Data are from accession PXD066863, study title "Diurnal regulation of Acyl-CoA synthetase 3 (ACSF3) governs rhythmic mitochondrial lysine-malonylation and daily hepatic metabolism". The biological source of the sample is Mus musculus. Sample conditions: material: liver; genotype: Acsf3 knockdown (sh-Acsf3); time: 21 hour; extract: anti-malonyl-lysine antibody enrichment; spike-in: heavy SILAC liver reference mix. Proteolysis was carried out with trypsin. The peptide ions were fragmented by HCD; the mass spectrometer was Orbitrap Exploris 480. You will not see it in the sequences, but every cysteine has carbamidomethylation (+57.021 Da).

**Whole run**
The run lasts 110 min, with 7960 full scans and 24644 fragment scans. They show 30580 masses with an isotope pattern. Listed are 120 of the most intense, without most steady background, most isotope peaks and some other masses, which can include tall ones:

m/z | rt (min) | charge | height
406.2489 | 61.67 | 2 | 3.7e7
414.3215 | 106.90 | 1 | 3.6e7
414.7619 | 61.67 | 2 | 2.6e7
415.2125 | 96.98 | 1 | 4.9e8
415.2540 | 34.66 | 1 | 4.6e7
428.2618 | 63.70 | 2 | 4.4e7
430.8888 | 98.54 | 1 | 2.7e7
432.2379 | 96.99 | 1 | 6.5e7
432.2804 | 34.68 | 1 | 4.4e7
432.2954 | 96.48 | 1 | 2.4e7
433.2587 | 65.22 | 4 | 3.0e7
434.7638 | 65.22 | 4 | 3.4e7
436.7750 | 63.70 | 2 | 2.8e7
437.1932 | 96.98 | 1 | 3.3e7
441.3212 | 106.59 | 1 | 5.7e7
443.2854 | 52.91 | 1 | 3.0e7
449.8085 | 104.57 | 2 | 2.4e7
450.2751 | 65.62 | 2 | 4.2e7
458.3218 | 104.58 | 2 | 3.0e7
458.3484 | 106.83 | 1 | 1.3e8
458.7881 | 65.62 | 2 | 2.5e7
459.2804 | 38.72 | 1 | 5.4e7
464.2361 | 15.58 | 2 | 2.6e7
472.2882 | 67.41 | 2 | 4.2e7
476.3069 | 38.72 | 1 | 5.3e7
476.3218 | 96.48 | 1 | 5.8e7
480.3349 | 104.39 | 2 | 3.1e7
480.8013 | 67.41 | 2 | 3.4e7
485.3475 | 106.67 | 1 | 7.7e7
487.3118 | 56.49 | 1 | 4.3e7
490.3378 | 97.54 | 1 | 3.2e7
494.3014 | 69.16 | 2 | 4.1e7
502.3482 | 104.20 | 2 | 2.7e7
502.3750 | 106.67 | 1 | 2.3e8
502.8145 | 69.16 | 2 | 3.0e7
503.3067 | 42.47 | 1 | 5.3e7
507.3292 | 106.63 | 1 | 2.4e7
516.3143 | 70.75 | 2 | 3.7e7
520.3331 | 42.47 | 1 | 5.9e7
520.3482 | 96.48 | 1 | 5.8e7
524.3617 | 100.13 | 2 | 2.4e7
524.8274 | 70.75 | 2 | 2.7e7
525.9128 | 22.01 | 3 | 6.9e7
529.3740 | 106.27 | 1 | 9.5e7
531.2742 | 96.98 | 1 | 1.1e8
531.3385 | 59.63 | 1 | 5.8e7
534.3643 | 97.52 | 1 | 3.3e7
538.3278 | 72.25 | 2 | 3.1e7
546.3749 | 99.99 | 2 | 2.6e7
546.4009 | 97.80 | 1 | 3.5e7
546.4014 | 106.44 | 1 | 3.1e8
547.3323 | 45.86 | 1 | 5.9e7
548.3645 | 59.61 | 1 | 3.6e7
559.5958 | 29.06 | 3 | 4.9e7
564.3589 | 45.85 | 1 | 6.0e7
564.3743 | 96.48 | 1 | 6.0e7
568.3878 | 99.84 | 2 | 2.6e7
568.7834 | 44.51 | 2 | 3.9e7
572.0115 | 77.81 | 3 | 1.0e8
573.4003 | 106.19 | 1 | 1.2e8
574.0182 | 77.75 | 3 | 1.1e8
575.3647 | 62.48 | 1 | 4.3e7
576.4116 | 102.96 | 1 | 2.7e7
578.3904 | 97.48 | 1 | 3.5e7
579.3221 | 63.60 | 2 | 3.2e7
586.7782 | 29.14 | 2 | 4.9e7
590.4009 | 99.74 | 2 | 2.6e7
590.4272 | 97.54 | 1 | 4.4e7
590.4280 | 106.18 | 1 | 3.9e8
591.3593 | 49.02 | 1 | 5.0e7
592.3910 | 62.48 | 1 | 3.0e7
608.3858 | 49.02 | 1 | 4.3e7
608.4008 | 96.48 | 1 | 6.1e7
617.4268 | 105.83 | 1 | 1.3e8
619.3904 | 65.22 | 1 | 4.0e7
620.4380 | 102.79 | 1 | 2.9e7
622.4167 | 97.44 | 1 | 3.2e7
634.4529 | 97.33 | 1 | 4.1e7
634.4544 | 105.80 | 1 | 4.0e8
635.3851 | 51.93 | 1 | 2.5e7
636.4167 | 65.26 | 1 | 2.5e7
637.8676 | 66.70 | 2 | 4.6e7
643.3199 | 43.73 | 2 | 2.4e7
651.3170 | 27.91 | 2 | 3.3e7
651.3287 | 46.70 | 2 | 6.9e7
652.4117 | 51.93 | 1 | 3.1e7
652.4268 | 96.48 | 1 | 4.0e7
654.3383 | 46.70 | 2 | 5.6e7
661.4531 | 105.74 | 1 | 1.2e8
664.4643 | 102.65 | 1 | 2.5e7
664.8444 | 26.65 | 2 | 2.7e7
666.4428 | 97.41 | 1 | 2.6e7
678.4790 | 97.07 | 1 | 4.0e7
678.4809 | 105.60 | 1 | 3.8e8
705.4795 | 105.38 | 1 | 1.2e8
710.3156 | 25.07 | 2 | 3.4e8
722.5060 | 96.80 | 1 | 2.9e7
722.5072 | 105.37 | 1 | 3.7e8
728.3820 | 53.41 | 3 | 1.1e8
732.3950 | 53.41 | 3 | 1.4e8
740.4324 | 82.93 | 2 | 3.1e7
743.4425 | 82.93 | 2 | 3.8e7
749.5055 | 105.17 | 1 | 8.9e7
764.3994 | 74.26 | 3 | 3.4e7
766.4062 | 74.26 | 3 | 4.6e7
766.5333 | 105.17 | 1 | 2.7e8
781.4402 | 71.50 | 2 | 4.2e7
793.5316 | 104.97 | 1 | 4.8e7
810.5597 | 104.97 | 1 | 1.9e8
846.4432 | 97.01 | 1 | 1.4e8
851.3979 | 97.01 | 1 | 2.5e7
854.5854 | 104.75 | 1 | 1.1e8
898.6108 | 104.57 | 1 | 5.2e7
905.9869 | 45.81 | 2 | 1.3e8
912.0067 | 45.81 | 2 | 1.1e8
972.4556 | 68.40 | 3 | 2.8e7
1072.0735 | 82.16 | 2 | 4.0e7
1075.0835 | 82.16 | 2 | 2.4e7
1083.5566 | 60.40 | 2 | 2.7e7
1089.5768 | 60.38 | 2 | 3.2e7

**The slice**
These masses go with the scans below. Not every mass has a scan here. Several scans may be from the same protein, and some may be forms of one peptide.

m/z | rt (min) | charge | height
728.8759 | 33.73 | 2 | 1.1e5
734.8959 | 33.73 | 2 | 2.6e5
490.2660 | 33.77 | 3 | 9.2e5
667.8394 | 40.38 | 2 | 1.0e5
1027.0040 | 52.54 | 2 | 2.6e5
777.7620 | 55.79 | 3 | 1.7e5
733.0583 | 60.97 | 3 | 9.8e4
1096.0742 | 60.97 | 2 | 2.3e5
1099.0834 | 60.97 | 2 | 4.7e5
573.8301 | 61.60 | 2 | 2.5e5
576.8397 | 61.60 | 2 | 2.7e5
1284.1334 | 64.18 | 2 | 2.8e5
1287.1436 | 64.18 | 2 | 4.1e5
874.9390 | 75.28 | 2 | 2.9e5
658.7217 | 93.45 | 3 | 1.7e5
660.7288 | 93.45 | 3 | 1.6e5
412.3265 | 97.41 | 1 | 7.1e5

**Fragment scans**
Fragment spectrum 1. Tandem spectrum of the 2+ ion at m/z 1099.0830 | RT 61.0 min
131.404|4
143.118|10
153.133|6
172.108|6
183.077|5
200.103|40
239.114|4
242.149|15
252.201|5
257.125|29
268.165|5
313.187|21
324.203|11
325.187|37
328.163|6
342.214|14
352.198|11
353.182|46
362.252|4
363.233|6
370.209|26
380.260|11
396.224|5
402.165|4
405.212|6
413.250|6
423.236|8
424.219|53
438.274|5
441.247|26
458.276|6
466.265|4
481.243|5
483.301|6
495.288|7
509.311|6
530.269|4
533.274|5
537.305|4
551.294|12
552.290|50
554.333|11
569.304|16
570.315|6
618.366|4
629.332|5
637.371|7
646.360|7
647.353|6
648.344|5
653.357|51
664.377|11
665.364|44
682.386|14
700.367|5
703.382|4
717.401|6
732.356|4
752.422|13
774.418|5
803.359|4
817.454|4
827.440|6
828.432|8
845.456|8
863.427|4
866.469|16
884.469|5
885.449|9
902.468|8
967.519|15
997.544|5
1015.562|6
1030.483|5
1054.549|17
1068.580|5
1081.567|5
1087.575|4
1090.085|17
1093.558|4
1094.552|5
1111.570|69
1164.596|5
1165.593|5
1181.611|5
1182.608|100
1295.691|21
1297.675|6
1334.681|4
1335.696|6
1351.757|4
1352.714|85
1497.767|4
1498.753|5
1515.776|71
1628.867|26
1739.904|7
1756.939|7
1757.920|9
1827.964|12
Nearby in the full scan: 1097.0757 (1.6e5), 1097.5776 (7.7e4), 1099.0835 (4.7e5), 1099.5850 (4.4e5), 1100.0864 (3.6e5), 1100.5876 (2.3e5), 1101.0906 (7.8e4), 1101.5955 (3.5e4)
Candidate peptides:
* QAGIAQLYGIAGSTNVTGDQVK[+6.0201]: 99%
Protein: Fructose-1,6-bisphosphatase 1 (Fbp1, Q9QXD6)
Ions assigned: y1 153.13, a2 172.11, b2-NH3 183.08, b2 200.10, b3-H2O 239.11, int. QL 242.15, y2 252.20, b3 257.13, int. IAQ 313.19, a4 342.21, b4-H2O 352.20, b4-NH3 353.18, y3-H2O 362.25, y3-NH3 363.23, b4 370.21, y3 380.26, int. TGDQ 402.17, int. QLY 405.21, a5 413.25, b5-H2O 423.24, b5-NH3 424.22, b5 441.25, y4 495.29, b6-H2O 551.29, b6 569.30, y13^2 648.34, y6 653.36, b7-H2O 664.38, b7-NH3 665.36, b7 682.39, y7 752.42, a8 817.45, b8-H2O 827.44, b8-NH3 828.43, b8 845.46, y8 866.47, b9-H2O 884.47, b9-NH3 885.45, b9 902.47, y9 967.52, b10-H2O 997.54, b10 1015.56, y10 1054.55, b11-H2O 1068.58, p-H2O^2 1090.09, y11-H2O 1093.56, y11-NH3 1094.55, y11 1111.57, y12-H2O 1164.60, y12-H2O M+1 1165.59, y12 1182.61, y13 1295.69, y14-NH3 1335.70, y14 1352.71, y15-H2O 1497.77, y15-NH3 1498.75, y15 1515.78, y16 1628.87, y17-NH3 1739.90, y18 1827.96

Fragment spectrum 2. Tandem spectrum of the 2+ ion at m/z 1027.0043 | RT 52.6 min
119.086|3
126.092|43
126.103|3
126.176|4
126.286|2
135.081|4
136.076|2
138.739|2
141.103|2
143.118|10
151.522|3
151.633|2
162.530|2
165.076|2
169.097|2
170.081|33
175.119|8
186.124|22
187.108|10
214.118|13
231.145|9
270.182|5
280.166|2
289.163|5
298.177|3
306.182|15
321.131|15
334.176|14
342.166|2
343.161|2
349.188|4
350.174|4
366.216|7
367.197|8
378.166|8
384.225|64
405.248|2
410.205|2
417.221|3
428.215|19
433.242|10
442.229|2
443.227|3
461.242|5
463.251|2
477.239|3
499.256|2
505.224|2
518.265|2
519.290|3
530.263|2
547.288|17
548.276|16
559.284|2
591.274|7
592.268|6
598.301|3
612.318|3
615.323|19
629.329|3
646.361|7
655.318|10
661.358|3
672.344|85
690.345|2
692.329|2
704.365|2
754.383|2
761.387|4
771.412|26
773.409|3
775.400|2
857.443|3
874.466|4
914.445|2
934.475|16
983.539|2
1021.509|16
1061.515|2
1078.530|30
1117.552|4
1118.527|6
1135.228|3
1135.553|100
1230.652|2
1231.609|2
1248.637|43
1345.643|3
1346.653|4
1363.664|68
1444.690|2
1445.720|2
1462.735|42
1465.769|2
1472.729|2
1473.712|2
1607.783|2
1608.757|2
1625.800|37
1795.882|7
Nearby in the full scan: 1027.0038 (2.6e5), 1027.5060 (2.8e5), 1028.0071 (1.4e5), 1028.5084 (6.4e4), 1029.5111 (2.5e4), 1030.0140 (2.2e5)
Candidate peptides:
* NVK[+86.0004]YVDLGGSYVGPTQNR: 99%
Protein: Amine oxidase [flavin-containing] B (Maob, Q8BW75)
Ions assigned: immonium Y 136.08, y1 175.12, a2 186.12, b2 214.12, y2 289.16, int. DLGG 343.16, int. SYV 350.17, int. K[+86.0004]Y 378.17, b3-H2O 410.21, y3 417.22, b3 428.22, int. VK[+86.0004]Y 477.24, y4 518.27, b4 591.27, y5-NH3 598.30, y5 615.32, y6-NH3 655.32, y6 672.34, b5 690.35, y7-NH3 754.38, y7 771.41, y8 934.48, y9 1021.51, y10 1078.53, y11-NH3 1118.53, y11 1135.55, y12-NH3 1231.61, y12 1248.64, y13-H2O 1345.64, y13-H2O M+1 1346.65, y13 1363.66, y14 1462.74, y15-H2O 1607.78, y15-NH3 1608.76, y15 1625.80

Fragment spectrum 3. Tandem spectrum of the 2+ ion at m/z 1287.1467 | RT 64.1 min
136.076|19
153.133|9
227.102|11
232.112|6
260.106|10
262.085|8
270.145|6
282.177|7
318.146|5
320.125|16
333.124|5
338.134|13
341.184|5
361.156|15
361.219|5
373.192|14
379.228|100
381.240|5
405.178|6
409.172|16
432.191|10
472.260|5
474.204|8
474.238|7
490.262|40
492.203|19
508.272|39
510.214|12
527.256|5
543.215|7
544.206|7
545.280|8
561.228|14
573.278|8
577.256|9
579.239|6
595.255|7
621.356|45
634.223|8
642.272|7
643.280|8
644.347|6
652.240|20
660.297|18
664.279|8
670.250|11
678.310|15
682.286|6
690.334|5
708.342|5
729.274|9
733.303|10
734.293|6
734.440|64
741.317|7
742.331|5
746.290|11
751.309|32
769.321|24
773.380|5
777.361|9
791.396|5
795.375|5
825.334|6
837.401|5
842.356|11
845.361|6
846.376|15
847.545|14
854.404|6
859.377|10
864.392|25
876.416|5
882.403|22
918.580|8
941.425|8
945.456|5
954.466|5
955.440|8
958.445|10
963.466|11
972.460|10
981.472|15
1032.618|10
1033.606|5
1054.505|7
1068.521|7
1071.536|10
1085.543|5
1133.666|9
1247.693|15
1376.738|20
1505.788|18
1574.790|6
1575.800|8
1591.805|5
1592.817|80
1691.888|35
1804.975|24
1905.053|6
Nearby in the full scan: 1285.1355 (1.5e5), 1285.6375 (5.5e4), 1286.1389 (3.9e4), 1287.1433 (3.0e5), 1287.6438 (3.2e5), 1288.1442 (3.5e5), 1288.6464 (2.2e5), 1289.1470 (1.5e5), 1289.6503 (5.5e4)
Candidate peptides:
* SSYATCVLVSEENTNAIIIEPEK[+6.0201]: 99%
Protein: Fructose-1,6-bisphosphatase 1 (Fbp1, Q9QXD6)
Ions assigned: immonium Y 136.08, y1 153.13, int. EP 227.10, int. CV-CO 232.11, int. CV 260.11, int. TC 262.09, y2 282.18, b3-H2O 320.13, int. ATC 333.12, b3 338.13, int. TCV 361.16, y3-H2O 361.22, int. CVL 373.19, y3 379.23, b4 409.17, int. ATCV 432.19, int. CVLV 472.26, int. TCVL 474.24, y4-H2O 490.26, b5-H2O 492.20, y4 508.27, b5 510.21, y5 621.36, b6-H2O 652.24, b6 670.25, y6 734.44, b7-H2O 751.31, b7 769.32, a8 854.40, b8-H2O 864.39, b8 882.40, b9-H2O 963.47, b9 981.47, y10 1133.67, y11 1247.69, y12 1376.74, y13 1505.79, y14-H2O 1574.79, y14-NH3 1575.80, y14 1592.82, y15 1691.89, y16 1804.98

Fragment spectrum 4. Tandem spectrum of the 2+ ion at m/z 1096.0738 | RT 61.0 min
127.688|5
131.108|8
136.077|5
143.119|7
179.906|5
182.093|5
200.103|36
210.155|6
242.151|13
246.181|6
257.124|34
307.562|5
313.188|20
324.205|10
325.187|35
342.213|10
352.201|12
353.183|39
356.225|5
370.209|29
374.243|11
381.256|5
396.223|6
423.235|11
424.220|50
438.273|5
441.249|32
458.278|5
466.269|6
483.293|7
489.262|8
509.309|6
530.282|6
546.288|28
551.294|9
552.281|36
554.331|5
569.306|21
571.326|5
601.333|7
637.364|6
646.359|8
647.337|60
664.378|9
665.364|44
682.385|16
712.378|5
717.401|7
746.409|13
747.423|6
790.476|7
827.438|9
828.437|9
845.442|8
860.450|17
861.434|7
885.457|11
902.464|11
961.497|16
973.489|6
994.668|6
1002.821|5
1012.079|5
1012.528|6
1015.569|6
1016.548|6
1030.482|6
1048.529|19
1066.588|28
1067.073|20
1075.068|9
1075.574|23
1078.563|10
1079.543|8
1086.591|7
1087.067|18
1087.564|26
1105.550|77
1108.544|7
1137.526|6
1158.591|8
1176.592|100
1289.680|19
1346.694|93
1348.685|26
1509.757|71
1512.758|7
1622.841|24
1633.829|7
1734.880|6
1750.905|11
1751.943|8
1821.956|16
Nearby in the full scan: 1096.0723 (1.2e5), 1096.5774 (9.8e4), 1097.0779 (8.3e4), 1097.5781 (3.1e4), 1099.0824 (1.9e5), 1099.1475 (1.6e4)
Relative to scan 1, the neutral mass is about 6.02 Da lighter. Recurring here: scan 1's b3, b4, b5, b6, b7, b8, b9 and b10. Shifted by that mass: scan 1's y2 to 246.18, y3 to 374.24, y4 to 489.26, y6 to 647.34, y7 to 746.41.
Candidate peptides:
* QAGIAQLYGIAGSTNVTGDQVK: 99%
Protein: Fructose-1,6-bisphosphatase 1 (Fbp1, Q9QXD6)
Ions assigned: immonium Y 136.08, b2-H2O 182.09, b2 200.10, int. QL 242.15, y2 246.18, b3 257.12, int. IAQ 313.19, a4 342.21, b4-H2O 352.20, b4-NH3 353.18, b4 370.21, y3 374.24, b5-H2O 423.24, b5-NH3 424.22, b5 441.25, y4 489.26, y5 546.29, b6-H2O 551.29, b6-NH3 552.28, b6 569.31, y6 647.34, b7-H2O 664.38, b7-NH3 665.36, b7 682.39, y7 746.41, b8-H2O 827.44, b8-NH3 828.44, b8 845.44, y8 860.45, b9-NH3 885.46, b9 902.46, y9 961.50, b10 1015.57, y10 1048.53, b11 1086.59, p-H2O^2 1087.07, p-NH3^2 1087.56, y11 1105.55, y12-H2O 1158.59, y12 1176.59, y13 1289.68, y14 1346.69, y15 1509.76, y16 1622.84, y17 1750.91, y18 1821.96

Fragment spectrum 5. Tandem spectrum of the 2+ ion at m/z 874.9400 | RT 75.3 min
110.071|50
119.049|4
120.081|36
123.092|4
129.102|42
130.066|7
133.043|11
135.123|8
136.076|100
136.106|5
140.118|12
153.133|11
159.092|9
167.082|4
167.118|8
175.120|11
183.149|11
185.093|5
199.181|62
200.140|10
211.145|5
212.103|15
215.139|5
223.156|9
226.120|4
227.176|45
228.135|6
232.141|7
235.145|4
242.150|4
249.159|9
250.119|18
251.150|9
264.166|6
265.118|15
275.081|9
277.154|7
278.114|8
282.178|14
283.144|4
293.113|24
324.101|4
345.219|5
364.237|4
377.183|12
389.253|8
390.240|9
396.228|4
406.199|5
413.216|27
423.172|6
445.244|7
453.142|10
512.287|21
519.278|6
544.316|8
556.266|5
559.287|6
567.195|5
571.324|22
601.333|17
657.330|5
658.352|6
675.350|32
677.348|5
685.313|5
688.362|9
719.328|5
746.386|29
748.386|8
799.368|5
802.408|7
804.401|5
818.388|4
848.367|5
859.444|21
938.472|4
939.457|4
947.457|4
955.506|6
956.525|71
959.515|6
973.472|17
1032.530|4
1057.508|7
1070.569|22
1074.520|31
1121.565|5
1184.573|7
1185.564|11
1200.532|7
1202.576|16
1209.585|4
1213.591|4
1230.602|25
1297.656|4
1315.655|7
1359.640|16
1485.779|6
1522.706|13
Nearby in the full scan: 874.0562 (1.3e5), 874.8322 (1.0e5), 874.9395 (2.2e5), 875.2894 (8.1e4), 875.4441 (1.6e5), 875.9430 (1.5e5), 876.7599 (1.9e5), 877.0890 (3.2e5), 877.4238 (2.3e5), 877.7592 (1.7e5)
Candidate peptides:
* LLYECNPIAYVMEK[+6.0201]: 99%
Protein: Fructose-1,6-bisphosphatase 1 (Fbp1, Q9QXD6)
Ions assigned: immonium C(cam) 133.04, y1-H2O 135.12, immonium Y 136.08, y1-NH3 136.11, y1 153.13, int. PI-CO 183.15, a2 199.18, int. PI 211.15, int. NP 212.10, b2 227.18, int. LY-CO 249.16, y2-H2O 264.17, int. YE-CO 265.12, int. CN 275.08, int. LY 277.15, y2 282.18, int. YE 293.11, b3 390.24, int. NPIA 396.23, int. LYE 406.20, y3 413.22, int. PIAY 445.24, int. YEC 453.14, y4 512.29, b4 519.28, int. PIAYV 544.32, y5 675.35, y6 746.39, y8 956.53, b9-NH3 1057.51, y9 1070.57, y10 1230.60, y11 1359.64, y12 1522.71

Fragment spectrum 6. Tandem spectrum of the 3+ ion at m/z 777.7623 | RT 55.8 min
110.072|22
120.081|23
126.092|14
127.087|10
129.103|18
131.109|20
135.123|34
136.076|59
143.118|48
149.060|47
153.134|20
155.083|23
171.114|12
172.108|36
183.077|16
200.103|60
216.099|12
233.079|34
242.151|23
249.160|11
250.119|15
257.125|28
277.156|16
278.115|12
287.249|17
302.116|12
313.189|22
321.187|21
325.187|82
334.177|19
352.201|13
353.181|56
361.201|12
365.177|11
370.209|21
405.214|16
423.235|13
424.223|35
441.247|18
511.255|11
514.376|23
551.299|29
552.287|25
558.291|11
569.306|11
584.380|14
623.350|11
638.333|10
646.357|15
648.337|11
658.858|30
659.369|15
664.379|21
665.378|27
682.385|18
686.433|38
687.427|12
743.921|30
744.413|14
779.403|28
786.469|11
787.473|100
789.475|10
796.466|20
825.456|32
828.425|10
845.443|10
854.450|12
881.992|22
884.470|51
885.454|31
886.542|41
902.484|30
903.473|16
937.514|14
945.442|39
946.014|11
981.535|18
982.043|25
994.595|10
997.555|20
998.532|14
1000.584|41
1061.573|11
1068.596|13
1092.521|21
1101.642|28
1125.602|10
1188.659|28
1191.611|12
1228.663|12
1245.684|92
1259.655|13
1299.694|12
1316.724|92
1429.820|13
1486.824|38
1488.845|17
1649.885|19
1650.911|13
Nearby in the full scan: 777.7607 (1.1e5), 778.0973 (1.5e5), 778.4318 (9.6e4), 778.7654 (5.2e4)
Compared with scan 1, the neutral mass is about 134.11 Da heavier. Shared peaks include that scan's b3, b4, b5, b6, b7, b8, b9 and y1. Moved by the same mass: scan 1's y3 to 514.38 (y4 here), y6 to 787.47 (y7 here), y7 to 886.54 (y8 here), y8 to 1000.58 (y9 here), y9 to 1101.64 (y10 here).
Candidate peptides:
* QAGIAQLYGIAGSTNVTGDQVK[+6.0201]K[+6.0201]: 99%
Protein: Fructose-1,6-bisphosphatase 1 (Fbp1, Q9QXD6)
Ions assigned: y1-H2O 135.12, immonium Y 136.08, int. GI-CO 143.12, y1 153.13, int. GI 171.11, a2 172.11, b2-NH3 183.08, b2 200.10, int. TN 216.10, int. QL 242.15, int. LY-CO 249.16, b3 257.13, int. LY 277.16, y2 287.25, int. IAQ 313.19, int. LYG 334.18, b4-H2O 352.20, b4-NH3 353.18, b4 370.21, int. QLY 405.21, b5-H2O 423.24, b5-NH3 424.22, b5 441.25, y4 514.38, b6-H2O 551.30, b6-NH3 552.29, b6 569.31, y12^2 623.35, y13^2 658.86, b7-H2O 664.38, b7 682.39, y6 686.43, y15^2 743.92, y7 787.47, y16^2 825.46, b8-NH3 828.43, b8 845.44, y17^2 881.99, b9-H2O 884.47, b9-NH3 885.45, y8 886.54, b9 902.48, y18-NH3^2 937.51, y18^2 946.01, y19^2 981.54, y19^2 M+1 982.04, b10-H2O 997.56, b10-NH3 998.53, y9 1000.58, b11-H2O 1068.60, y10 1101.64, b12-H2O 1125.60, y11 1188.66, y12-NH3 1228.66, y12 1245.68, y13-NH3 1299.69, y13 1316.72, y14 1429.82, y15 1486.82, y16 1649.89

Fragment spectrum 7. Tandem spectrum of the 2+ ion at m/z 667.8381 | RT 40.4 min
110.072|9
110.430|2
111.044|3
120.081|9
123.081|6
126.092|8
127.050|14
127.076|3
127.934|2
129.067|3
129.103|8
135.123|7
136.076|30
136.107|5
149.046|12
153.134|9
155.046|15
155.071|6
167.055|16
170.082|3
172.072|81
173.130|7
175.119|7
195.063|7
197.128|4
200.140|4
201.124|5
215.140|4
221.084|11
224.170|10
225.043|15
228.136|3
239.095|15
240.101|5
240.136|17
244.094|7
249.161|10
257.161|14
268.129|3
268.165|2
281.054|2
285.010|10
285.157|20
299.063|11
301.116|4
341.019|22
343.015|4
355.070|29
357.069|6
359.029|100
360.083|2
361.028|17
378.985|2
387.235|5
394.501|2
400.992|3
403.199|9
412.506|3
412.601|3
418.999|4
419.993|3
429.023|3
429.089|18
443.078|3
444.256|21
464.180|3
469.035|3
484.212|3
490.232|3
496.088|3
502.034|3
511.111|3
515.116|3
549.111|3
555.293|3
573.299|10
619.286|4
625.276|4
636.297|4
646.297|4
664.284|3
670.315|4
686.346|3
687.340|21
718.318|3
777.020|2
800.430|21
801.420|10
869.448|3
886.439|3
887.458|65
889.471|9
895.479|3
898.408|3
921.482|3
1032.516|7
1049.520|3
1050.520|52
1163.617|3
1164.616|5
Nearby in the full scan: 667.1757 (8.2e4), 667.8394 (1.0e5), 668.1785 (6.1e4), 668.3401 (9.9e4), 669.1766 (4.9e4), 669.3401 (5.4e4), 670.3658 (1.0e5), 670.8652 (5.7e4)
Candidate peptides:
* GNIYSLNEGYAK[+6.0201]: 99%
Protein: Fructose-1,6-bisphosphatase 1 (Fbp1, Q9QXD6)
Ions assigned: y1-H2O 135.12, immonium Y 136.08, y1-NH3 136.11, y1 153.13, b2-NH3 155.05, b2 172.07, int. SL-CO 173.13, int. NI-CO 200.14, int. SL 201.12, y2 224.17, int. NI 228.14, int. NE 244.09, a3 257.16, b3-NH3 268.13, b3 285.16, int. NEG 301.12, y3 387.24, y4 444.26, int. NEGY 464.18, y5-H2O 555.29, y5 573.30, y6-NH3 670.32, y6 687.34, y7 800.43, y8-H2O 869.45, y8 887.46, y9-H2O 1032.52, y9 1050.52, y10 1163.62

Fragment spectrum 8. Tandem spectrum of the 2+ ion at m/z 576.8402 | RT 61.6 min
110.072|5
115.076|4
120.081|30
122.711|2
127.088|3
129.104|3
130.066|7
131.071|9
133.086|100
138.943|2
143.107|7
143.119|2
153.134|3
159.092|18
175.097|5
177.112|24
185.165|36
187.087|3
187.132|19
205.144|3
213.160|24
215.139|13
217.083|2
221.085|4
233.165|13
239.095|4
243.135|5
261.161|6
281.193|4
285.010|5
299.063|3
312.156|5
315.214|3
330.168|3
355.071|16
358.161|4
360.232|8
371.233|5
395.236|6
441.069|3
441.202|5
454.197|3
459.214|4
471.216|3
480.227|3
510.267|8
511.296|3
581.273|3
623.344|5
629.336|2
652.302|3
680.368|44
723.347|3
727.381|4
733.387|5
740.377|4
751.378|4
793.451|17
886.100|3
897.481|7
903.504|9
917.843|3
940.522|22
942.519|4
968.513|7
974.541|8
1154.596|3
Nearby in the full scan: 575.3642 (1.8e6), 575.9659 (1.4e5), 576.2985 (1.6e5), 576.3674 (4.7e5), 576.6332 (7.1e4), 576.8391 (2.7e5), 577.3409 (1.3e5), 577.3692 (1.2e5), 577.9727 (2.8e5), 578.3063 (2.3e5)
Candidate peptides:
* LVFLGLDNAGK[+6.0201]: 99%
Protein: Small COPII coat GTPase SAR1A (Sar1a, P36536) (or a close relative)
Ions assigned: immonium F 120.08, y1 153.13, a2 185.17, b2 213.16, y3 281.19, b3 360.23, y4 395.24, y5 510.27, y10-H2O^2 511.30, y6 623.34, y7 680.37, y8 793.45, y9 940.52

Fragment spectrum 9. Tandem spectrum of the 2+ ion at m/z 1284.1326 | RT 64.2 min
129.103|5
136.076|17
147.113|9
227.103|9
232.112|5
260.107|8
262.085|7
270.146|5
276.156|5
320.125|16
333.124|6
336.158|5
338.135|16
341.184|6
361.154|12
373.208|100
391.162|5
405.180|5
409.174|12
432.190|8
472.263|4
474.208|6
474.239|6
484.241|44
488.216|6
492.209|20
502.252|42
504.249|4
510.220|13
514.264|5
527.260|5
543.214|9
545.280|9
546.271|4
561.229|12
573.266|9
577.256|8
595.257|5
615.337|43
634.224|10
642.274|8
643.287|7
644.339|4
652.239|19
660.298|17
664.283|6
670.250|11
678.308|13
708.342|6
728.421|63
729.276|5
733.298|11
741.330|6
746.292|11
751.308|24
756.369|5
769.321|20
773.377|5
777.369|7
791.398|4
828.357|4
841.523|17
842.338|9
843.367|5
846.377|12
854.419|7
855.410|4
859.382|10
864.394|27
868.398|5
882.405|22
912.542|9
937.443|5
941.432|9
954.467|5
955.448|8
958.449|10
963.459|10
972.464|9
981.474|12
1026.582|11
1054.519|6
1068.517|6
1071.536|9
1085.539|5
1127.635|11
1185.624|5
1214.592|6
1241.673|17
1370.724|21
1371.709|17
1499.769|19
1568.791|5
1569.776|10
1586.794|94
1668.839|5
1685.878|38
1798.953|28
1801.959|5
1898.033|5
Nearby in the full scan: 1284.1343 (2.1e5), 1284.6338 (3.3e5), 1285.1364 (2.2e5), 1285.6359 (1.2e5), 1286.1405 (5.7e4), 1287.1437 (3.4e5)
Relative to scan 3, this peptide measures about 6.03 Da lighter. Recurring here: scan 3's b3, b4, b5, b6, b7, b8 and b9. Moved by the same mass: that scan's y2 to 276.16, y3 to 373.21, y4 to 502.25, y5 to 615.34, y6 to 728.42.
Candidate peptides:
* SSYATCVLVSEENTNAIIIEPEK: 99%
Protein: Fructose-1,6-bisphosphatase 1 (Fbp1, Q9QXD6)
Ions assigned: y1-H2O 129.10, immonium Y 136.08, y1 147.11, int. EP 227.10, int. CV-CO 232.11, int. CV 260.11, int. TC 262.09, y2 276.16, b3-H2O 320.13, int. ATC 333.12, int. YAT 336.16, b3 338.14, int. TCV 361.15, y3 373.21, b4-H2O 391.16, b4 409.17, int. ATCV 432.19, int. CVLV 472.26, int. TCVL 474.24, y4-H2O 484.24, b5-H2O 492.21, y4 502.25, b5 510.22, y5 615.34, b6-H2O 652.24, b6 670.25, y6 728.42, a7 741.33, b7-H2O 751.31, b7 769.32, b8-H2O 864.39, b8 882.41, y8 912.54, b9-H2O 963.46, b9 981.47, y9 1026.58, b10 1068.52, y19-NH3^2 1071.54, y10 1127.64, y11 1241.67, y12 1370.72, y13 1499.77, y14-H2O 1568.79, y14-NH3 1569.78, y14 1586.79, y15-NH3 1668.84, y15 1685.88, y16 1798.95, y17 1898.03

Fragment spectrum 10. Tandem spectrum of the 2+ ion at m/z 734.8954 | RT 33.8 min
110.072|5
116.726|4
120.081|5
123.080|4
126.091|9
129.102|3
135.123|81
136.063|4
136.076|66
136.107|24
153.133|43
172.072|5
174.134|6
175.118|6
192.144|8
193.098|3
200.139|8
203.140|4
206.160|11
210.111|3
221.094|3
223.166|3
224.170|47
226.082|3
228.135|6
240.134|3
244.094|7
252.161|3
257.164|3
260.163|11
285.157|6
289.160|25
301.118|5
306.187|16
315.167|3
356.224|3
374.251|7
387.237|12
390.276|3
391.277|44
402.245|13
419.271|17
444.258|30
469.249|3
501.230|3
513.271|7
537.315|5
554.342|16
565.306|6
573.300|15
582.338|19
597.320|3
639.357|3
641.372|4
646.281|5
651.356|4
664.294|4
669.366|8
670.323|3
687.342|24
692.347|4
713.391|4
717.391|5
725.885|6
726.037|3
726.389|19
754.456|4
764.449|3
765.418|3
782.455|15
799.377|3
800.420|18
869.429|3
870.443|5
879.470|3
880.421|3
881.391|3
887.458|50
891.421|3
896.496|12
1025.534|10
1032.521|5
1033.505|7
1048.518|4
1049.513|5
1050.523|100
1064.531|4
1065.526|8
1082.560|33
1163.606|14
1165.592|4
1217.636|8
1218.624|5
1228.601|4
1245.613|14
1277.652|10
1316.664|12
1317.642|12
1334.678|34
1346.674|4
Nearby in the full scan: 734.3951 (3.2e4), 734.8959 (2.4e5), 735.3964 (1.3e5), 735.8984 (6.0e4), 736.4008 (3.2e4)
Compared with scan 7, the neutral mass is about 134.11 Da heavier. Shared peaks include that scan's y3, y4, y5, y6, y7, y8, y9 and y10. Shifted by that mass: that scan's b2 to 306.19 (b3 here), b3 to 419.27 (b4 here).
Candidate peptides:
* K[+6.0201]GNIYSLNEGYAK[+6.0201]: 99%
Protein: Fructose-1,6-bisphosphatase 1 (Fbp1, Q9QXD6)
Ions assigned: y1-H2O 135.12, immonium Y 136.08, y1-NH3 136.11, y1 153.13, int. GN 172.07, b2-H2O 174.13, b2-NH3 175.12, b2 192.14, int. GY-CO 193.10, int. NI-CO 200.14, y2-H2O 206.16, int. GY 221.09, y2 224.17, int. NE-H2O 226.08, int. NI 228.14, int. NE 244.09, int. GNI 285.16, b3-NH3 289.16, b3 306.19, int. SLN 315.17, y3 387.24, a4 391.28, b4-NH3 402.25, b4 419.27, y4 444.26, b9^2 513.27, a5 554.34, b5-NH3 565.31, y5 573.30, b5 582.34, a6 641.37, b6-H2O 651.36, b6 669.37, y6-NH3 670.32, y6 687.34, p-H2O^2 725.89, p-NH3^2 726.39, a7 754.46, b7-H2O 764.45, b7-NH3 765.42, b7 782.46, y7 800.42, y8-NH3 870.44, b8-NH3 879.47, y8 887.46, b8 896.50, b9 1025.53, y9-H2O 1032.52, y9-NH3 1033.51, y9 1050.52, b10-NH3 1065.53, b10 1082.56, y10 1163.61, a11 1217.64, b11-NH3 1228.60, b11 1245.61, y11 1277.65, b12 1316.66, y12-NH3 1317.64, y12 1334.68

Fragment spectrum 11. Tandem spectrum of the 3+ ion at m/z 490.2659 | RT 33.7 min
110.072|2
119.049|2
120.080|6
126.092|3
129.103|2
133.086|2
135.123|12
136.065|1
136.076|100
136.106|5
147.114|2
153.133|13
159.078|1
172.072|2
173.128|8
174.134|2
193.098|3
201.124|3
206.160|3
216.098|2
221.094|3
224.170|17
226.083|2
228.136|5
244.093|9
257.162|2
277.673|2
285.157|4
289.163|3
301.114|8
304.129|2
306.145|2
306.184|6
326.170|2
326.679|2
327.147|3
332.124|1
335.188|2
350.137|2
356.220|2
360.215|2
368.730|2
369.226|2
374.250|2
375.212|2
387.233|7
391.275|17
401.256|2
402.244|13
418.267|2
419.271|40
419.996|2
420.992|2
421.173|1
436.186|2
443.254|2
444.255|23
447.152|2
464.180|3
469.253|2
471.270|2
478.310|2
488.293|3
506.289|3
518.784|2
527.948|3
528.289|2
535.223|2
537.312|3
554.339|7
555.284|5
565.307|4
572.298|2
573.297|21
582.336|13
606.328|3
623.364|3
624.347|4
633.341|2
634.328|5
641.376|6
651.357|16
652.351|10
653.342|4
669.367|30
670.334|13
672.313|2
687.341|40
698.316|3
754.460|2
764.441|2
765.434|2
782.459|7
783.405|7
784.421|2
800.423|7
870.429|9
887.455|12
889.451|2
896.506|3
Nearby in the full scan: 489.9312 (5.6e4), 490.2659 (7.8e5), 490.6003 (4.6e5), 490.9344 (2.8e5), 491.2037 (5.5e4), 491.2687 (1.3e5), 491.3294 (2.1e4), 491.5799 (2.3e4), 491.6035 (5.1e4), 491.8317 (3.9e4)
The same neutral mass as scan 10, in a different charge state and at about the same time. Recurring here: scan 10's y1, y2, y3, y4, y5, y6, y7 and y8.
Candidate peptides:
* K[+6.0201]GNIYSLNEGYAK[+6.0201]: 99%
Protein: Fructose-1,6-bisphosphatase 1 (Fbp1, Q9QXD6)
Ions assigned: y1-H2O 135.12, immonium Y 136.08, y1-NH3 136.11, y1 153.13, int. GN 172.07, int. SL-CO 173.13, b2-H2O 174.13, int. GY-CO 193.10, int. SL 201.12, y2-H2O 206.16, int. NE-CO 216.10, int. GY 221.09, y2 224.17, int. NE-H2O 226.08, int. NI 228.14, int. NE 244.09, int. GNI 285.16, b3-NH3 289.16, int. NEG 301.11, b3 306.18, b6-NH3^2 326.68, int. EGY-H2O 332.12, b6^2 335.19, int. EGY 350.14, y3 387.23, a4 391.28, b4-H2O 401.26, b4-NH3 402.24, b4 419.27, int. EGYA 421.17, y4 444.26, int. NEGY 464.18, a5 554.34, y5-H2O 555.28, b5-NH3 565.31, y5 573.30, b5 582.34, a6 641.38, b6-H2O 651.36, b6 669.37, y6 687.34, a7 754.46, b7-H2O 764.44, b7-NH3 765.43, b7 782.46, y7-NH3 783.41, y7 800.42, y8-NH3 870.43, y8 887.46, b8 896.51

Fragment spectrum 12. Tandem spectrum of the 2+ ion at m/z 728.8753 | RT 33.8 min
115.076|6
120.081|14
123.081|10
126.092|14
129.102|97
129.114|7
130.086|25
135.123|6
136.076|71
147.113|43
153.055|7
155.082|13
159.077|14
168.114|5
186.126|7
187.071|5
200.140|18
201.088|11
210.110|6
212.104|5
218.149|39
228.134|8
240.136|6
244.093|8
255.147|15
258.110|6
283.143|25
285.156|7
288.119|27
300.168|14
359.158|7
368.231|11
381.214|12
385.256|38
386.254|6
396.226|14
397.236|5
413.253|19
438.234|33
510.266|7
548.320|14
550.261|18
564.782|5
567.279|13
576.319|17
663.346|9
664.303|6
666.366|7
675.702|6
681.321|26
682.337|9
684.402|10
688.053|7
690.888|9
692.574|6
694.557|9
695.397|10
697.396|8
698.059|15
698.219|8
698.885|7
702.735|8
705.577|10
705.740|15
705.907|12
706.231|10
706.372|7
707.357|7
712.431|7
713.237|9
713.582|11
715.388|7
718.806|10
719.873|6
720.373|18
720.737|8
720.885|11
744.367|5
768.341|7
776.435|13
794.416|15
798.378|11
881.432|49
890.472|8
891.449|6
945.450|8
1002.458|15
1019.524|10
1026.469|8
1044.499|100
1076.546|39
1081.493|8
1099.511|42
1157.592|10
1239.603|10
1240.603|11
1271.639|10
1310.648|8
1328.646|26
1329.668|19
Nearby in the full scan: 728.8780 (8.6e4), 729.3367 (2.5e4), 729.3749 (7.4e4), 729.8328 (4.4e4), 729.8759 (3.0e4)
Candidate peptides:
* KGNIYSLNEGYAK: 99%
Protein: Fructose-1,6-bisphosphatase 1 (Fbp1, Q9QXD6)
Ions assigned: y1-H2O 129.10, y1-NH3 130.09, immonium Y 136.08, y1 147.11, int. EG-CO 159.08, b2-H2O 168.11, b2 186.13, int. EG 187.07, y2-H2O 200.14, y2 218.15, int. NI 228.13, int. NE 244.09, b3-NH3 283.14, int. GNI 285.16, b3 300.17, y3 381.21, a4 385.26, b4-NH3 396.23, b4 413.25, y4 438.23, b9^2 510.27, a5 548.32, y5-NH3 550.26, y5 567.28, b5 576.32, b6 663.35, y6-NH3 664.30, y6 681.32, p-H2O^2 719.87, p-NH3^2 720.37, b7 776.44, y7 794.42, y8 881.43, b8 890.47, b9 1019.52, y9 1044.50, b10 1076.55, y10 1157.59, b11 1239.60, b11 M+1 1240.60, y11 1271.64, b12 1310.65, y12 1328.65

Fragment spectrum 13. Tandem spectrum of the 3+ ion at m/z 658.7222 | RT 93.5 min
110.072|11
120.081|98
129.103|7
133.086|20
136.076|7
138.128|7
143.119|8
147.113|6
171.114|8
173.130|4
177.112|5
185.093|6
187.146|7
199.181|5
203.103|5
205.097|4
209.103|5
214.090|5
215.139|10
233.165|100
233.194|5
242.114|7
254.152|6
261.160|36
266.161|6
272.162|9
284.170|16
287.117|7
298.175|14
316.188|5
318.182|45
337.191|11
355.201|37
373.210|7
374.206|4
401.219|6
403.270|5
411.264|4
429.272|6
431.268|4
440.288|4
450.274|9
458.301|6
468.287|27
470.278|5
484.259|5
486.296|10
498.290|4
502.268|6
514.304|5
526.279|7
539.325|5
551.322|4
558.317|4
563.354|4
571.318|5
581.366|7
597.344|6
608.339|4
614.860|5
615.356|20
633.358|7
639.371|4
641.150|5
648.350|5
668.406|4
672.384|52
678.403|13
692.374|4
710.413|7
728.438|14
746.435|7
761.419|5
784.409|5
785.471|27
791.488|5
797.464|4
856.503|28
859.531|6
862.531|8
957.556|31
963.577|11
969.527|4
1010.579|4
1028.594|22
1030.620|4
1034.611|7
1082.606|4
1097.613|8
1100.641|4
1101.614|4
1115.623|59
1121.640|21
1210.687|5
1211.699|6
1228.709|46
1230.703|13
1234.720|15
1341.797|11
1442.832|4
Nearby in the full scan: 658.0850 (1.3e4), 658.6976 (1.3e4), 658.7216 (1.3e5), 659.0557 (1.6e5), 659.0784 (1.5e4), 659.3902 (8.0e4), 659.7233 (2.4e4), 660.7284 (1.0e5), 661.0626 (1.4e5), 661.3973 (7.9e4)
Candidate peptides:
* LFGLTTILSATALGFLAHK: 99%
Protein: Amine oxidase [flavin-containing] B (Maob, Q8BW75)
Ions assigned: immonium H 110.07, immonium F 120.08, y1-H2O 129.10, int. GL-CO 143.12, y1 147.11, int. GL 171.11, int. TT-H2O 185.09, int. LT-CO 187.15, int. TT 203.10, int. FG 205.10, int. AH 209.10, int. LT 215.14, a2 233.17, int. GLT-H2O 254.15, b2 261.16, y2-H2O 266.16, int. GLT 272.16, y2 284.17, int. LTT-H2O 298.18, int. LTT 316.19, b3 318.18, int. GLTT 373.21, a4 403.27, int. LTTI 429.27, b4 431.27, y4 468.29, y9-H2O^2 470.28, b5-H2O 514.30, y11^2 558.32, y12^2 614.86, y5 615.36, b6 633.36, y6 672.38, b7-H2O 728.44, b7 746.44, y7 785.47, y8 856.50, b8 859.53, y9 957.56, y10-H2O 1010.58, y10 1028.59, y11-H2O 1097.61, b11-H2O 1100.64, y11 1115.62, y12-H2O 1210.69, y12-NH3 1211.70, y12 1228.71, y13 1341.80, y14 1442.83

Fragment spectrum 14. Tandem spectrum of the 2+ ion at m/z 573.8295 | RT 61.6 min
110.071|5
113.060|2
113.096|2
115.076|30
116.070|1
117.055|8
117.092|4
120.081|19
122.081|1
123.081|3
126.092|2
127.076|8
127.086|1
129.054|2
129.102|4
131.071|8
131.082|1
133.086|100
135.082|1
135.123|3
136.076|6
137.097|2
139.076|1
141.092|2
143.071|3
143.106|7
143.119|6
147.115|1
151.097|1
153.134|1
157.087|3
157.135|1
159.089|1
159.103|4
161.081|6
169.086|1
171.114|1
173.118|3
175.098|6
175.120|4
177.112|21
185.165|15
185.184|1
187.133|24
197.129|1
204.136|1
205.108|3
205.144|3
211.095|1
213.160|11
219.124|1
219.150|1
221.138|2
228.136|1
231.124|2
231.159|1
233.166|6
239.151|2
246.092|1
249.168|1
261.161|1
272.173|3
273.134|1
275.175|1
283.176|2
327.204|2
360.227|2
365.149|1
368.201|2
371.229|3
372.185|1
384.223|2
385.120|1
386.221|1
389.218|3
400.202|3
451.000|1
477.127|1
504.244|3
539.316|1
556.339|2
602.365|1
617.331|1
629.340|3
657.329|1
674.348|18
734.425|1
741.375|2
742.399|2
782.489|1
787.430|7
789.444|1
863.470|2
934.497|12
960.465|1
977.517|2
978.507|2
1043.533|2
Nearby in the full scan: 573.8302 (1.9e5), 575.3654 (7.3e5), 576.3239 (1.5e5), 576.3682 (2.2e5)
Relative to scan 8, this peptide measures about 6.02 Da lighter. Recurring here: that scan's b2 and b3. Shifted by that mass: scan 8's y1 to 147.12, y3 to 275.18, y4 to 389.22, y5 to 504.24, y6 to 617.33.
Candidate peptides:
* LVFLGLDNAGK: 99%
Protein: Small COPII coat GTPase SAR1A (Sar1a, P36536) (or a close relative)
Ions assigned: immonium F 120.08, y1-H2O 129.10, y1 147.12, a2 185.17, y2 204.14, b2 213.16, y3 275.18, b3 360.23, y4-NH3 372.19, y4 389.22, y5 504.24, y6 617.33, y7-NH3 657.33, y7 674.35, y8 787.43, y9 934.50

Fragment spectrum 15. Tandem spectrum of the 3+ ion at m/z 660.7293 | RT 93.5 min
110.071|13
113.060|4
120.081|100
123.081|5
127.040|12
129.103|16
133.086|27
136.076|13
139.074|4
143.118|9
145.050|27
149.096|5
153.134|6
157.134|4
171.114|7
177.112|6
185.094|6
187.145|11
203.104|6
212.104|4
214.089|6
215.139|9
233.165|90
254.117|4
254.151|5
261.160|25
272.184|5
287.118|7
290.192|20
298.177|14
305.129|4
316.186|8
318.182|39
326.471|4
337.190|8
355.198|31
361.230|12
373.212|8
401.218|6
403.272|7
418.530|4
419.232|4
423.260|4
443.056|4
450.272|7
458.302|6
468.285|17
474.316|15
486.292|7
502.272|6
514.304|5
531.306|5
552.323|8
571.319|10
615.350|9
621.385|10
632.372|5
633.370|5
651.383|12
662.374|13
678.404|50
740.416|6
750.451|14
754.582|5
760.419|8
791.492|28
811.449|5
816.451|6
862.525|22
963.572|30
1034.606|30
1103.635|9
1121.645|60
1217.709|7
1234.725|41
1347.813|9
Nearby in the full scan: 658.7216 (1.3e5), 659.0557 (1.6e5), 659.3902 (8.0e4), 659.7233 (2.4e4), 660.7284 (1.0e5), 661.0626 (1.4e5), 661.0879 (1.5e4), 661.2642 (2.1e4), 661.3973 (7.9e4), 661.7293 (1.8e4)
Compared with scan 13, the neutral mass is about 6.02 Da heavier. Recurring here: that scan's b2, b3 and b6. Shifted by that mass: scan 13's y1 to 153.13, y2 to 290.19, y4 to 474.32, y5 to 621.39, y6 to 678.40.
Candidate peptides:
* LFGLTTILSATALGFLAHK[+6.0201]: 99%
Protein: Amine oxidase [flavin-containing] B (Maob, Q8BW75)
Ions assigned: immonium H 110.07, immonium F 120.08, int. GL-CO 143.12, y1 153.13, int. GL 171.11, int. TT-H2O 185.09, int. LT-CO 187.15, int. TT 203.10, int. LT 215.14, a2 233.17, b2 261.16, y2-H2O 272.18, y2 290.19, int. LTT-H2O 298.18, int. LTT 316.19, b3 318.18, y3 361.23, int. GLTT 373.21, int. FGLT 419.23, y8-NH3^2 423.26, y4 474.32, b5-H2O 514.30, y11-H2O^2 552.32, b6-H2O 615.35, y5 621.39, b6 633.37, y6 678.40, y7 791.49, y8 862.53, y9 963.57, y10 1034.61, y11-H2O 1103.64, y11 1121.65, y12-NH3 1217.71, y12 1234.73, y13 1347.81

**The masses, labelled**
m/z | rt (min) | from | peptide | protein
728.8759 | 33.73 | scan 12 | KGNIYSLNEGYAK | Fbp1
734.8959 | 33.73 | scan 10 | K[+6.0201]GNIYSLNEGYAK[+6.0201] | Fbp1
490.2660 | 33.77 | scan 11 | K[+6.0201]GNIYSLNEGYAK[+6.0201] | Fbp1
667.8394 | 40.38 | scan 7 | GNIYSLNEGYAK[+6.0201] | Fbp1
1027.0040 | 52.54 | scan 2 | NVK[+86.0004]YVDLGGSYVGPTQNR | Maob
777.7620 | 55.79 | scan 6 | QAGIAQLYGIAGSTNVTGDQVK[+6.0201]K[+6.0201] | Fbp1
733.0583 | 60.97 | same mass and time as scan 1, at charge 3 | QAGIAQLYGIAGSTNVTGDQVK[+6.0201] | Fbp1
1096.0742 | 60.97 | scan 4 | QAGIAQLYGIAGSTNVTGDQVK | Fbp1
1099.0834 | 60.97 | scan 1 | QAGIAQLYGIAGSTNVTGDQVK[+6.0201] | Fbp1
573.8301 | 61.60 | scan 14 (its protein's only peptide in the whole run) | LVFLGLDNAGK | Sar1a (or a close relative) (rests on one peptide)
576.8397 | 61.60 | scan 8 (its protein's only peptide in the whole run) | LVFLGLDNAGK[+6.0201] | Sar1a (or a close relative) (rests on one peptide)
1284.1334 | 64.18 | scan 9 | SSYATCVLVSEENTNAIIIEPEK | Fbp1
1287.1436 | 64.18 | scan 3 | SSYATCVLVSEENTNAIIIEPEK[+6.0201] | Fbp1
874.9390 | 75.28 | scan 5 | LLYECNPIAYVMEK[+6.0201] | Fbp1
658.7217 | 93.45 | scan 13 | LFGLTTILSATALGFLAHK | Maob
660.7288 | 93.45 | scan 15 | LFGLTTILSATALGFLAHK[+6.0201] | Maob
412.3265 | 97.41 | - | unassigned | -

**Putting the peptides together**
- Scans 1, 3, 4, 5, 6, 7, 9, 10, 11 and 12: 6 peptides of Fructose-1,6-bisphosphatase 1 (Fbp1, Q9QXD6). These scans cover residues 51-73, 88-110, 206-218 and 278-291 of its 338 residues.
- Scans 2, 13 and 15: 2 peptides of Amine oxidase [flavin-containing] B (Maob, Q8BW75). These scans cover residues 50-67 and 495-513 of its 520 residues.